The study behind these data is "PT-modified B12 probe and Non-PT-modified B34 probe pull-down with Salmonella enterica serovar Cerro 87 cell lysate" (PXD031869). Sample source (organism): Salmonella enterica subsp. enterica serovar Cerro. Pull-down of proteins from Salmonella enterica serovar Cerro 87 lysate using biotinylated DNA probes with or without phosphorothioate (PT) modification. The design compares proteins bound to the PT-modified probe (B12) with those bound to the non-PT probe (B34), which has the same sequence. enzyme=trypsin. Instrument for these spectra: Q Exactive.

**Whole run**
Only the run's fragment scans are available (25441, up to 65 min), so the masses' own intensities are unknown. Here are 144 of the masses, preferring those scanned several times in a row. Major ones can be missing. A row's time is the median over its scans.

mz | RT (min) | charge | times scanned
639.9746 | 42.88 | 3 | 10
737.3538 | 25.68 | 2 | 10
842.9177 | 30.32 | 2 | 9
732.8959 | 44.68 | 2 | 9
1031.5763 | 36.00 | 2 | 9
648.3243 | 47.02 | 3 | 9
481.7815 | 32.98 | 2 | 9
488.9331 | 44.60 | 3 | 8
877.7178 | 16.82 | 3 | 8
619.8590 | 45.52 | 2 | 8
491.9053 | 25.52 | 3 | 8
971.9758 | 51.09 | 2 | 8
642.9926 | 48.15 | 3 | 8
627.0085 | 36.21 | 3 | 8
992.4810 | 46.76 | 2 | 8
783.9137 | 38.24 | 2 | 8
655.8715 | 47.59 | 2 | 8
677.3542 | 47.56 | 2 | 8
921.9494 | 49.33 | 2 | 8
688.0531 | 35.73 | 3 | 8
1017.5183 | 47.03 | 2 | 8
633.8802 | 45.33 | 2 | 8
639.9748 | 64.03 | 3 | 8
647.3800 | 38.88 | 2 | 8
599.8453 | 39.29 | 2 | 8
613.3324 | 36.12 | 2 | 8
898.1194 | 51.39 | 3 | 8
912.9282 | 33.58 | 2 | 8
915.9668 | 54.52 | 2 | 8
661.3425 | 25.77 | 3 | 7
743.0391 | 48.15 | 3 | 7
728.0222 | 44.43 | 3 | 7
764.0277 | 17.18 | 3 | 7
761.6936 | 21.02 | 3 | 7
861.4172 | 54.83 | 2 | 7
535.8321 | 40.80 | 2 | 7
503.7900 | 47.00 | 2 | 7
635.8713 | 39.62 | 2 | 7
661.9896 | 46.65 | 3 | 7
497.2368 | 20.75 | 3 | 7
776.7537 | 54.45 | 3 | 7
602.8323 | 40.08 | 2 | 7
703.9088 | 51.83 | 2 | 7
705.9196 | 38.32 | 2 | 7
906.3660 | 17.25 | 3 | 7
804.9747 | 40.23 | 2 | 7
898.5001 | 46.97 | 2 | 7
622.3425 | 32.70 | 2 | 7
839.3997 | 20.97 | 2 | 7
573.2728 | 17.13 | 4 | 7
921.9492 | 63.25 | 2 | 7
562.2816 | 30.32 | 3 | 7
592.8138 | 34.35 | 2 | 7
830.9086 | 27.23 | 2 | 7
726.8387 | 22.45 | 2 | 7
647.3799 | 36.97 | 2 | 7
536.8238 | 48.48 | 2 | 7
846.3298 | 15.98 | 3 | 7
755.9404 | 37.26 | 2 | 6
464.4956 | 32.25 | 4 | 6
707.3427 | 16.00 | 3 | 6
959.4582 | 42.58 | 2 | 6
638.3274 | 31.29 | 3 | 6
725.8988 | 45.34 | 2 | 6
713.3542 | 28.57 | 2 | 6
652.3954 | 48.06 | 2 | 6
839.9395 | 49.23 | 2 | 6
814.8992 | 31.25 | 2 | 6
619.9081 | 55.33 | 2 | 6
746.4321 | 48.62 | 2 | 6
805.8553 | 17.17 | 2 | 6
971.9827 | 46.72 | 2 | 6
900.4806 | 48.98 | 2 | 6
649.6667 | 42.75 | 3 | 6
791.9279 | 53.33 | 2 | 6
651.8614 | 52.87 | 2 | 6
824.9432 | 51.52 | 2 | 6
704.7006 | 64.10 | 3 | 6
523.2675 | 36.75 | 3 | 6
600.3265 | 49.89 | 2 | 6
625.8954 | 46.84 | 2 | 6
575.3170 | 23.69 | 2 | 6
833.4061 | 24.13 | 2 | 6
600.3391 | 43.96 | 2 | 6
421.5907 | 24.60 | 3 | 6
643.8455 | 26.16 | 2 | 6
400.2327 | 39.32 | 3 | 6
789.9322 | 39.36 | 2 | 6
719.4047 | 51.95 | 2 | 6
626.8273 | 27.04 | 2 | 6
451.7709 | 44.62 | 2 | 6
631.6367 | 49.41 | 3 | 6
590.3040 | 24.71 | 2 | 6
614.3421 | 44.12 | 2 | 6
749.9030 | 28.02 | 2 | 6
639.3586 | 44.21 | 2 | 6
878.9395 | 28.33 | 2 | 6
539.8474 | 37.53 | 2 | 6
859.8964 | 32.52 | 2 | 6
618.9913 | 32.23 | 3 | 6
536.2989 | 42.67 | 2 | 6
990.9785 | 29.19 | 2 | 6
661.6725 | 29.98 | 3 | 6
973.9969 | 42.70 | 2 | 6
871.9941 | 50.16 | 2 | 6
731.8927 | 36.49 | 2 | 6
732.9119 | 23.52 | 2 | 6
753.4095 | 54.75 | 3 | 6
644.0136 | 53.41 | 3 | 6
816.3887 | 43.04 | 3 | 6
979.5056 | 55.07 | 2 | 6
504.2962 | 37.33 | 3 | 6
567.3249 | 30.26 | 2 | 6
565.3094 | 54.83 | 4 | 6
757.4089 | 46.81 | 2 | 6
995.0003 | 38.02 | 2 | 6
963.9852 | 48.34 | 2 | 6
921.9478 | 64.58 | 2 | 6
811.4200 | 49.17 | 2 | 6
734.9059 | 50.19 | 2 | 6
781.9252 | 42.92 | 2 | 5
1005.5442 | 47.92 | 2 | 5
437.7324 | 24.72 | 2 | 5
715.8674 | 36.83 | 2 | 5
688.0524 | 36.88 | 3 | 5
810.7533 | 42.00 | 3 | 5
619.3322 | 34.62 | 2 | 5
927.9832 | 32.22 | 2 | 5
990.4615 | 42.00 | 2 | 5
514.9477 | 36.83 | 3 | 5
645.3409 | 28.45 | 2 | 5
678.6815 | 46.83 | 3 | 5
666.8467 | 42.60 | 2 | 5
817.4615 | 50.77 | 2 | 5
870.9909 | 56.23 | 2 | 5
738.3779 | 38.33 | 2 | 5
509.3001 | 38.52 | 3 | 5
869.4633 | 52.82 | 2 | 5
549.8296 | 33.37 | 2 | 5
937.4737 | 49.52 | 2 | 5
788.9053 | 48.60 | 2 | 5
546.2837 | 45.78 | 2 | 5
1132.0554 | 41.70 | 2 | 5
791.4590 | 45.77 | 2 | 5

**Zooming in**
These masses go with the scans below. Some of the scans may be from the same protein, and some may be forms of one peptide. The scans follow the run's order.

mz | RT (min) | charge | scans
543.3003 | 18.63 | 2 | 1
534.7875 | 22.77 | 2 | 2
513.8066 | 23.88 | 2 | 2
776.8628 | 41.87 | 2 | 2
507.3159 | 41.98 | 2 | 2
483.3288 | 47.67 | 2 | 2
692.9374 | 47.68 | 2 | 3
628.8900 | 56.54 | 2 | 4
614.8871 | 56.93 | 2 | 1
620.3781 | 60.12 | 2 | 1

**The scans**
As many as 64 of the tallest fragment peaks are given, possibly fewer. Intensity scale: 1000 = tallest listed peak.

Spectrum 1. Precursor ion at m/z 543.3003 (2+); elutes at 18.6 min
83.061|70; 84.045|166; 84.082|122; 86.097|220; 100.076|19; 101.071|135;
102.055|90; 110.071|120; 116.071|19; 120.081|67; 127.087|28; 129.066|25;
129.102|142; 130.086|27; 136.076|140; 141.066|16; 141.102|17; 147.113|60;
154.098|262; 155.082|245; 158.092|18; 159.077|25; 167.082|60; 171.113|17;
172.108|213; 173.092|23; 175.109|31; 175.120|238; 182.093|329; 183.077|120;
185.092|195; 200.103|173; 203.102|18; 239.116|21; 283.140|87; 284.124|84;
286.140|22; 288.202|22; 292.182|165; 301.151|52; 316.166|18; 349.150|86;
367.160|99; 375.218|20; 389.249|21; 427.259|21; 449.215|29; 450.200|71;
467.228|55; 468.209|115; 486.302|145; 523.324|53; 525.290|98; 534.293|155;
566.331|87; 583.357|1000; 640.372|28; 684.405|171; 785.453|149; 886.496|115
Marked peaks: [(175.120, "y1 +R"), (288.202, "y2 +L"), (389.249, "y3 +T"), (486.302, "y4 +P"), (583.357, "y5 +P"), (292.182, "y5^2"), (684.405, "y6 +T"), (785.453, "y7 +T"), (886.496, "y8 +T"), (200.103, "b2 +QA"), (301.151, "b3 +T"), (158.092, "y1-17"), (566.331, "y5-17"), (182.093, "b2-18"), (183.077, "b2-17"), (283.140, "b3-18"), (284.124, "b3-17"), (101.071, "a1"), (172.108, "a2"), (534.293, "precursor-18^2"), (155.082, "int. AT-18"), (173.092, "int. AT"), (175.109, "int. TT-28"), (185.092, "int. TT-18"), (203.102, "int. TT"), (84.045, "Q-17 immonium"), (86.097, "L/I immonium")]
Best match: QATTTPPTLR, 99%
Source protein: Exopolyphosphatase (ppx, P0A269)

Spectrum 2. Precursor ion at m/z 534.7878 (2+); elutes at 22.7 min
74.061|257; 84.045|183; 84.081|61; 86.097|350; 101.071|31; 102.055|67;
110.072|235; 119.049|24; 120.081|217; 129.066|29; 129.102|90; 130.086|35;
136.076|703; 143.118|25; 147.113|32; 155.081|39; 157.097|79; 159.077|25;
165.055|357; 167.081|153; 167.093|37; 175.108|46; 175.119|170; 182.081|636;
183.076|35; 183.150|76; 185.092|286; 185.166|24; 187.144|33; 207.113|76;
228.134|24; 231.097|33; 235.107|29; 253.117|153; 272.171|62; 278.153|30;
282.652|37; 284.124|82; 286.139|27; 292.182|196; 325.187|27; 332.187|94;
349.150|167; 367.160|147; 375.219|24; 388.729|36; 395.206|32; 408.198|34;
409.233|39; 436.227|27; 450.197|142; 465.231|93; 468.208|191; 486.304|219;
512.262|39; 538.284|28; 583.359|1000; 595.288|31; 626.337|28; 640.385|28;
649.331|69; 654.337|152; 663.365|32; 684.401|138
Relative to scan 1, the neutral mass is about 17.03 Da lighter. The peaks in common include that scan's y1, y4, y5, y5^2 and y6. Shifted by that mass: scan 1's b2 to 183.076, b3 to 284.124.
Marked peaks: [(175.119, "y1 +R"), (486.304, "y4 +PTL"), (583.359, "y5 +P"), (292.182, "y5^2"), (684.401, "y6 +T"), (183.076, "b2 +[Gln->pyro-Glu]-QA"), (284.124, "b3 +T"), (367.160, "b4-18"), (468.208, "b5-18"), (84.045, "a1"), (155.081, "a2"), (74.061, "T immonium"), (86.097, "L/I immonium"), (101.071, "Q immonium")]
Best match: [Gln->pyro-Glu]-QATTTPPTLR, 99%
Source protein: Exopolyphosphatase (ppx, P0A269)

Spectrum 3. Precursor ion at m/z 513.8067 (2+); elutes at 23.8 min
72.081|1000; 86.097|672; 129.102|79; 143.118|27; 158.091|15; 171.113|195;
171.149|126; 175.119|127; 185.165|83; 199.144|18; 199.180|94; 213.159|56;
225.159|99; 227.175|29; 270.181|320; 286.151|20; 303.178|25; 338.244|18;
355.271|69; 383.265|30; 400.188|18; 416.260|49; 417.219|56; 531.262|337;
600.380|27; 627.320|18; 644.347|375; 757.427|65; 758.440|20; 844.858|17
Marked peaks: [(175.119, "y1 +R"), (303.178, "y2 +Q"), (417.219, "y3 +N"), (531.262, "y4 +N"), (644.347, "y5 +L"), (757.427, "y6 +L"), (171.113, "b2 +LG"), (270.181, "b3 +V"), (383.265, "b4 +L"), (158.091, "y1-17"), (286.151, "y2-17"), (627.320, "y5-17"), (143.118, "a2"), (355.271, "a4"), (185.165, "int. VL-28"), (199.180, "int. LL-28"), (213.159, "int. VL"), (227.175, "int. LL"), (72.081, "V immonium"), (86.097, "L/I immonium")]
Best match: LGVLLNNQR, 99%
Source protein: Exopolyphosphatase (ppx, P0A269)

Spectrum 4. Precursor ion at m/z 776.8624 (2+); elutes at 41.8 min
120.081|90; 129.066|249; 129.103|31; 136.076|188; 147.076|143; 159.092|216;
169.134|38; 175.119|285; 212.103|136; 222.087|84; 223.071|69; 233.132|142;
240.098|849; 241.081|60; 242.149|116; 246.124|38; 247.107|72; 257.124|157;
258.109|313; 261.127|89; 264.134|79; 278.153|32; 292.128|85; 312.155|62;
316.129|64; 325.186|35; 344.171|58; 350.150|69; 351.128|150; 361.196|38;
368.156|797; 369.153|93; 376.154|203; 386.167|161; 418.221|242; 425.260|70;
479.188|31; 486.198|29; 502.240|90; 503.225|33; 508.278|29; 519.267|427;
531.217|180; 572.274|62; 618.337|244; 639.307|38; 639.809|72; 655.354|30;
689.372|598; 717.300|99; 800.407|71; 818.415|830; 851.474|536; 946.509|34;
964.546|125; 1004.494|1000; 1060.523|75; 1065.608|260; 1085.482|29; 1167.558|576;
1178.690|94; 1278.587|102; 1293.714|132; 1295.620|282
Marked peaks: [(175.119, "y1 +R"), (361.196, "y2 +W"), (418.221, "y3 +G"), (519.267, "y4 +T"), (618.337, "y5 +V"), (689.372, "y6 +A"), (818.415, "y7 +E"), (1004.494, "y8 +W"), (1167.558, "y9 +Y"), (1295.620, "y10 +Q"), (258.109, "b2 +EQ"), (386.167, "b3 +Q"), (344.171, "y2-17"), (502.240, "y4-17"), (800.407, "y7-18"), (1278.587, "y10-17"), (639.307, "y10-18^2"), (240.098, "b2-18"), (241.081, "b2-17"), (368.156, "b3-18"), (531.217, "b4-18"), (717.300, "b5-18"), (257.124, "int. QQ"), (264.134, "int. QY-28"), (292.128, "int. QY"), (316.129, "int. WE"), (350.150, "int. YW"), (479.188, "int. YWE"), (136.076, "Y immonium"), (159.092, "W immonium")]
Best match: EQQYWEAVTGWR, 99%
Source protein: Exopolyphosphatase (ppx, P0A269)

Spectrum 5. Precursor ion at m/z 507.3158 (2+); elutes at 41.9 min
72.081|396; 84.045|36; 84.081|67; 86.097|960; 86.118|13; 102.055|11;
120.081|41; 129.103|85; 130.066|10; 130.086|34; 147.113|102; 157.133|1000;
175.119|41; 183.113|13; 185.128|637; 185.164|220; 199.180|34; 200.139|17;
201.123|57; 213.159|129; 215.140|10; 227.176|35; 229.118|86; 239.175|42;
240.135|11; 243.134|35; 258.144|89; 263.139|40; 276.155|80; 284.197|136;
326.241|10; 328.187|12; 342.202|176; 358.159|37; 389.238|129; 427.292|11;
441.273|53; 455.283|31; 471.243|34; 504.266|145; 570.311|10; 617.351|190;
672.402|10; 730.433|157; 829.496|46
Marked peaks: [(147.113, "y1 +K"), (276.155, "y2 +E"), (389.238, "y3 +L"), (504.266, "y4 +D"), (617.351, "y5 +L"), (730.433, "y6 +L"), (829.496, "y7 +V"), (185.128, "b2 +AL"), (284.197, "b3 +V"), (129.103, "y1-18"), (130.086, "y1-17"), (258.144, "y2-18"), (157.133, "a2"), (185.164, "int. LV-28"), (199.180, "int. LL-28"), (201.123, "int. LD-28"), (213.159, "int. LV"), (215.140, "int. LE-28"), (227.176, "int. LL"), (229.118, "int. LD"), (243.134, "int. LE"), (326.241, "int. LVL"), (342.202, "int. LLD"), (358.159, "int. DLE"), (441.273, "int. VLLD"), (455.283, "int. LLDL"), (471.243, "int. LDLE"), (72.081, "V immonium"), (84.045, "E-18 immonium"), (84.081, "K-17 immonium"), (86.097, "L/I immonium"), (102.055, "E immonium")]
Best match: ALVLLDLEK, 99%
Source protein: Exopolyphosphatase (ppx, P0A269)

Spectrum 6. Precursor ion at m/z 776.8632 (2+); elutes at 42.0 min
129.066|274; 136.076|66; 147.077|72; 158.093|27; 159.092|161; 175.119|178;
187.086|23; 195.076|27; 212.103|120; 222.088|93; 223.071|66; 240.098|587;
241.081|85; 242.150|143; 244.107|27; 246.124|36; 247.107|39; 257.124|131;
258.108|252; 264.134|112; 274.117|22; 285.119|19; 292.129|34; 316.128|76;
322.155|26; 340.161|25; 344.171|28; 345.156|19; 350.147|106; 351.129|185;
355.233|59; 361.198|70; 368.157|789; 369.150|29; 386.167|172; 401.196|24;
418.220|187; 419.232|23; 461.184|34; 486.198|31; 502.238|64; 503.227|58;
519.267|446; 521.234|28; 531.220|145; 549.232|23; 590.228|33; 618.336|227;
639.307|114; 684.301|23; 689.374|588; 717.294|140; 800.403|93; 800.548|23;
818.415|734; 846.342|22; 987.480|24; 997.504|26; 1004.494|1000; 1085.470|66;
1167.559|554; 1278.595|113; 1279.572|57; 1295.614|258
The same precursor as scan 4 and at about the same time. Recurring here: scan 4's y3, y4, y5, y6, y7, y8, y9 and y10.
Marked peaks: [(175.119, "y1 +R"), (361.198, "y2 +W"), (418.220, "y3 +G"), (519.267, "y4 +T"), (618.336, "y5 +V"), (689.374, "y6 +A"), (818.415, "y7 +E"), (1004.494, "y8 +W"), (1167.559, "y9 +Y"), (1295.614, "y10 +Q"), (258.108, "b2 +EQ"), (386.167, "b3 +Q"), (549.232, "b4 +Y"), (158.093, "y1-17"), (344.171, "y2-17"), (401.196, "y3-17"), (502.238, "y4-17"), (800.403, "y7-18"), (1278.595, "y10-17"), (639.307, "y10-18^2"), (240.098, "b2-18"), (241.081, "b2-17"), (368.157, "b3-18"), (531.220, "b4-18"), (717.294, "b5-18"), (846.342, "b6-18"), (521.234, "a4"), (244.107, "int. GW"), (257.124, "int. QQ"), (264.134, "int. QY-28"), (292.129, "int. QY"), (316.128, "int. WE"), (322.155, "int. YW-28"), (345.156, "int. TGW"), (350.147, "int. YW"), (136.076, "Y immonium"), (159.092, "W immonium")]
Best match: EQQYWEAVTGWR, 99%
Source protein: Exopolyphosphatase (ppx, P0A269)

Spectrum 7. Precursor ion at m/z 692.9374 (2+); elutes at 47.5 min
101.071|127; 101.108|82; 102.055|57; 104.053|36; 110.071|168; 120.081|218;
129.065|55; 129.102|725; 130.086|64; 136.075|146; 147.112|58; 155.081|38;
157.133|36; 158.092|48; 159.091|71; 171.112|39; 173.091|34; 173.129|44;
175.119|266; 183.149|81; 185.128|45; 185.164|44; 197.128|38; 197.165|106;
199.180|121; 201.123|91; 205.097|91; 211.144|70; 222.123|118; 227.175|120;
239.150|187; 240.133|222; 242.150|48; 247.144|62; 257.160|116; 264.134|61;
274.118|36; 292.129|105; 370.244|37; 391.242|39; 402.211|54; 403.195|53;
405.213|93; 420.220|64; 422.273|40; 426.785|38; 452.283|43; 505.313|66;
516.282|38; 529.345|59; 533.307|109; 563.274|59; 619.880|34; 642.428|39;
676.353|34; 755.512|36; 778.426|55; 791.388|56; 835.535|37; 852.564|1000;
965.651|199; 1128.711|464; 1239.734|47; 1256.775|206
Marked peaks: [(175.119, "y1 +R"), (529.345, "y4 +QLL"), (642.428, "y5 +I"), (755.512, "y6 +L"), (852.564, "y7 +P"), (426.785, "y7^2"), (965.651, "y8 +L"), (1128.711, "y9 +Y"), (1256.775, "y10 +Q"), (257.160, "b2 +KQ"), (420.220, "b3 +Y"), (533.307, "b4 +L"), (158.092, "y1-17"), (835.535, "y7-17"), (1239.734, "y10-17"), (239.150, "b2-18"), (240.133, "b2-17"), (402.211, "b3-18"), (403.195, "b3-17"), (516.282, "b4-17"), (101.108, "a1"), (505.313, "a4"), (183.149, "int. LP-28"), (199.180, "int. LI-28"), (211.144, "int. LP"), (227.175, "int. LI"), (242.150, "int. IQ"), (264.134, "int. QY-28"), (292.129, "int. QY"), (405.213, "int. QYL"), (452.283, "int. PLIQ"), (101.071, "Q immonium"), (136.075, "Y immonium")]
Best match: KQYLPLIQLLR, 99%
Source protein: Exopolyphosphatase (ppx, P0A269)

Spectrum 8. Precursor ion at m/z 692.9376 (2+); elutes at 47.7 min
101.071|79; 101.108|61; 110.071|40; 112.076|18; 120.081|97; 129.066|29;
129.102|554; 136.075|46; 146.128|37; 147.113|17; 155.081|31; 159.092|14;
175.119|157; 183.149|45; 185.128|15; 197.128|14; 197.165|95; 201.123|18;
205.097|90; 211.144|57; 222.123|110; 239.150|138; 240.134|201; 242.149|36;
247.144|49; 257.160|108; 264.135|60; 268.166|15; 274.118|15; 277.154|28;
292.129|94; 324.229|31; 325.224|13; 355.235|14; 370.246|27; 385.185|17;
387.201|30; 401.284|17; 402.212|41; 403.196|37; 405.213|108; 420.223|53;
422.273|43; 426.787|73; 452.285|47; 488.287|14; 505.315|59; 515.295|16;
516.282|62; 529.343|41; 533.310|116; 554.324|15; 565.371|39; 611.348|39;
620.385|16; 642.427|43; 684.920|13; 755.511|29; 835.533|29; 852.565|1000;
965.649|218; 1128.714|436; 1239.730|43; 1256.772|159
Same precursor as scan 7 and at about the same time. The peaks in common include scan 7's y4, y5, y6, y7, y7^2, y8, y9 and y10.
Marked peaks: [(175.119, "y1 +R"), (401.284, "y3 +LL"), (529.343, "y4 +Q"), (642.427, "y5 +I"), (755.511, "y6 +L"), (852.565, "y7 +P"), (426.787, "y7^2"), (965.649, "y8 +L"), (1128.714, "y9 +Y"), (1256.772, "y10 +Q"), (257.160, "b2 +KQ"), (420.223, "b3 +Y"), (533.310, "b4 +L"), (835.533, "y7-17"), (1239.730, "y10-17"), (239.150, "b2-18"), (240.134, "b2-17"), (402.212, "b3-18"), (403.196, "b3-17"), (515.295, "b4-18"), (516.282, "b4-17"), (101.108, "a1"), (505.315, "a4"), (183.149, "int. LP-28"), (211.144, "int. LP"), (242.149, "int. IQ"), (264.135, "int. QY-28"), (277.154, "int. YL"), (292.129, "int. QY"), (324.229, "int. LPL"), (355.235, "int. LIQ"), (405.213, "int. QYL"), (452.285, "int. PLIQ"), (565.371, "int. PLIQL"), (101.071, "Q immonium"), (136.075, "Y immonium")]
Best match: KQYLPLIQLLR, 99%
Source protein: Exopolyphosphatase (ppx, P0A269)

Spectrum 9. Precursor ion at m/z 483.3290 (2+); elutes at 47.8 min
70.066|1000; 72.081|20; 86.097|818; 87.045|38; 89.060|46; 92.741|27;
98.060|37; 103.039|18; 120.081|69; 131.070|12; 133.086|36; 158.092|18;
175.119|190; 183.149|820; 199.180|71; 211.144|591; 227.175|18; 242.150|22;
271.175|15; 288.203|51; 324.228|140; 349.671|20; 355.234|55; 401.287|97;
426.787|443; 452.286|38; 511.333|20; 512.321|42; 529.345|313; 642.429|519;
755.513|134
Against scan 7, the neutral mass is about 419.22 Da lighter. Recurring here: that scan's y1, y4, y5, y6 and y7^2.
Marked peaks: [(175.119, "y1 +R"), (288.203, "y2 +L"), (401.287, "y3 +L"), (529.345, "y4 +Q"), (642.429, "y5 +I"), (755.513, "y6 +L"), (426.787, "y7^2 +P"), (211.144, "b2 +LP"), (324.228, "b3 +L"), (158.092, "y1-17"), (271.175, "y2-17"), (511.333, "y4-18"), (512.321, "y4-17"), (183.149, "a2"), (199.180, "int. LI-28"), (227.175, "int. LI"), (242.150, "int. IQ"), (355.234, "int. LIQ"), (452.286, "int. PLIQ"), (70.066, "P immonium"), (86.097, "L/I immonium")]
Best match: LPLIQLLR, 99%
Source protein: Exopolyphosphatase (ppx, P0A269)

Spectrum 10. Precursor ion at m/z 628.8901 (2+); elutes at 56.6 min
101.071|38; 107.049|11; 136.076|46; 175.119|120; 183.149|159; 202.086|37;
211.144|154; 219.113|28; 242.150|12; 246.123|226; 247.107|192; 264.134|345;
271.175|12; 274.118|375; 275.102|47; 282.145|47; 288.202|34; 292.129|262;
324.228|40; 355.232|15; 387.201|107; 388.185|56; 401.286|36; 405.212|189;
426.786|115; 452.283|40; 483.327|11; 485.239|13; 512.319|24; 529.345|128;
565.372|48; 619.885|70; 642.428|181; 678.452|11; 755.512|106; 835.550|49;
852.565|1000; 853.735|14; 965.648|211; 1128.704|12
Relative to scan 7, the neutral mass is about 128.09 Da lighter. Shared peaks include scan 7's y1, y4, y5, y6, y7, y7^2, y8 and y9. Shifted by that mass: scan 7's b3 to 292.129 (b2 here), b4 to 405.212 (b3 here).
Marked peaks: [(175.119, "y1 +R"), (288.202, "y2 +L"), (401.286, "y3 +L"), (529.345, "y4 +Q"), (642.428, "y5 +I"), (755.512, "y6 +L"), (852.565, "y7 +P"), (426.786, "y7^2"), (965.648, "y8 +L"), (483.327, "y8^2"), (1128.704, "y9 +Y"), (292.129, "b2 +QY"), (405.212, "b3 +L"), (271.175, "y2-17"), (512.319, "y4-17"), (274.118, "b2-18"), (275.102, "b2-17"), (387.201, "b3-18"), (388.185, "b3-17"), (485.239, "b4-17"), (101.071, "a1"), (264.134, "a2"), (619.885, "precursor-18^2"), (183.149, "int. LP-28"), (211.144, "int. LP"), (242.150, "int. IQ"), (324.228, "int. LPL"), (355.232, "int. LIQ"), (452.283, "int. PLIQ"), (565.372, "int. PLIQL"), (678.452, "int. PLIQLL"), (136.076, "Y immonium")]
Best match: QYLPLIQLLR, 99%
Source protein: Exopolyphosphatase (ppx, P0A269)

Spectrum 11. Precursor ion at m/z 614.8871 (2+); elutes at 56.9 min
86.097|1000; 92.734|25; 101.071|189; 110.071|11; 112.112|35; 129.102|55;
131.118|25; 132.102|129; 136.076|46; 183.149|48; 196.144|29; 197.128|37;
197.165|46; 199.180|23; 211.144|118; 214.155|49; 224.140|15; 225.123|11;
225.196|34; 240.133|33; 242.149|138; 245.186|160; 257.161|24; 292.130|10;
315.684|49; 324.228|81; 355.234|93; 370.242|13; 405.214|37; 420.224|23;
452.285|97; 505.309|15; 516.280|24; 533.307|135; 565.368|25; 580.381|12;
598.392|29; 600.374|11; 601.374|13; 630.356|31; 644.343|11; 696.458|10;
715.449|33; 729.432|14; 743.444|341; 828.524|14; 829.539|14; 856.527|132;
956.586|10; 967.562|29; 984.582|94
Compared with scan 7, this peptide measures about 156.10 Da lighter. The peaks in common include that scan's b2, b3 and b4. Shifted by that mass: scan 7's y7 to 696.458 (y6 here).
Marked peaks: [(132.102, "y1 +L"), (245.186, "y2 +L"), (696.458, "y6"), (257.161, "b2 +KQ"), (420.224, "b3 +Y"), (533.307, "b4 +L"), (630.356, "b5 +P"), (315.684, "b5^2"), (743.444, "b6 +L"), (856.527, "b7 +I"), (984.582, "b8 +Q"), (355.234, "y3-18"), (240.133, "b2-17"), (516.280, "b4-17"), (967.562, "b8-17"), (505.309, "a4"), (715.449, "a6"), (956.586, "a8"), (183.149, "int. LP-28"), (211.144, "int. LP"), (214.155, "int. IQ-28"), (242.149, "int. IQ"), (292.130, "int. QY"), (324.228, "int. LPL"), (405.214, "int. QYL"), (452.285, "int. PLIQ"), (565.368, "int. PLIQL"), (86.097, "L/I immonium"), (101.071, "Q immonium"), (136.076, "Y immonium")]
Best match: KQYLPLIQLL, 99%
Source protein: Exopolyphosphatase (ppx, P0A269)

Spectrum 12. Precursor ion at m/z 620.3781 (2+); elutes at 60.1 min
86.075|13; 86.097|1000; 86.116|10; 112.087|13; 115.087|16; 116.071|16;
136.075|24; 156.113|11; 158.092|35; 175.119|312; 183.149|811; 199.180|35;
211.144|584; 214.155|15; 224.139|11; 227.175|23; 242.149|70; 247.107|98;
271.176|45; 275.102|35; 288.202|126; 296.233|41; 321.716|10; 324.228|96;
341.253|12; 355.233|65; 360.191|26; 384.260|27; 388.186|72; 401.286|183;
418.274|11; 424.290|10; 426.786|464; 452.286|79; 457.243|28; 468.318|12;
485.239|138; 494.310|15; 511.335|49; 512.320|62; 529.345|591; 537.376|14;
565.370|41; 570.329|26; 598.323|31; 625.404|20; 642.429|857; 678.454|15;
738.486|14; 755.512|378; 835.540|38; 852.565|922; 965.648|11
Relative to scan 10, the neutral mass is about 17.02 Da lighter. The peaks in common include that scan's y2, y3, y4, y5, y6, y7, y7^2 and y8. Moved by the same mass: scan 10's b2 to 275.102, b3 to 388.186.
Marked peaks: [(175.119, "y1 +R"), (288.202, "y2 +L"), (401.286, "y3 +L"), (529.345, "y4 +Q"), (642.429, "y5 +I"), (321.716, "y5^2"), (755.512, "y6 +L"), (852.565, "y7 +P"), (426.786, "y7^2"), (965.648, "y8 +L"), (275.102, "b2 +[Gln->pyro-Glu]-QY"), (388.186, "b3 +L"), (485.239, "b4 +P"), (598.323, "b5 +L"), (158.092, "y1-17"), (271.176, "y2-17"), (384.260, "y3-17"), (511.335, "y4-18"), (512.320, "y4-17"), (625.404, "y5-17"), (738.486, "y6-17"), (835.540, "y7-17"), (418.274, "y7-17^2"), (247.107, "a2"), (360.191, "a3"), (457.243, "a4"), (570.329, "a5"), (183.149, "int. LP-28"), (199.180, "int. LI-28"), (211.144, "int. LP"), (214.155, "int. IQ-28"), (227.175, "int. LI"), (242.149, "int. IQ"), (324.228, "int. LPL"), (355.233, "int. LIQ"), (452.286, "int. PLIQ"), (468.318, "int. LIQL"), (565.370, "int. PLIQL"), (678.454, "int. PLIQLL"), (86.097, "L/I immonium"), (112.087, "R-17 immonium"), (136.075, "Y immonium")]
Best match: [Gln->pyro-Glu]-QYLPLIQLLR, 99%
Source protein: Exopolyphosphatase (ppx, P0A269)

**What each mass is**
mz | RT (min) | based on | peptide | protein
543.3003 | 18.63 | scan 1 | QATTTPPTLR | ppx
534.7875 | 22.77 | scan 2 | [Gln->pyro-Glu]-QATTTPPTLR | ppx
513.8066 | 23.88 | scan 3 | LGVLLNNQR | ppx
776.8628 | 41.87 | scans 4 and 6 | EQQYWEAVTGWR | ppx
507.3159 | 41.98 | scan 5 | ALVLLDLEK | ppx
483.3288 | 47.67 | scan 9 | LPLIQLLR | ppx
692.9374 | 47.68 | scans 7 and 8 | KQYLPLIQLLR | ppx
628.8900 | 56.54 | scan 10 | QYLPLIQLLR | ppx
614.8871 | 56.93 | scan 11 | KQYLPLIQLL | ppx
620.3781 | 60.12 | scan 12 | [Gln->pyro-Glu]-QYLPLIQLLR | ppx

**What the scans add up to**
- Scans 1, 2, 3, 4, 5, 6, 7, 8, 9, 10, 11 and 12: 8 peptides of Exopolyphosphatase (ppx, P0A269). These scans cover residues 430-459 and 480-500 of its 513 residues.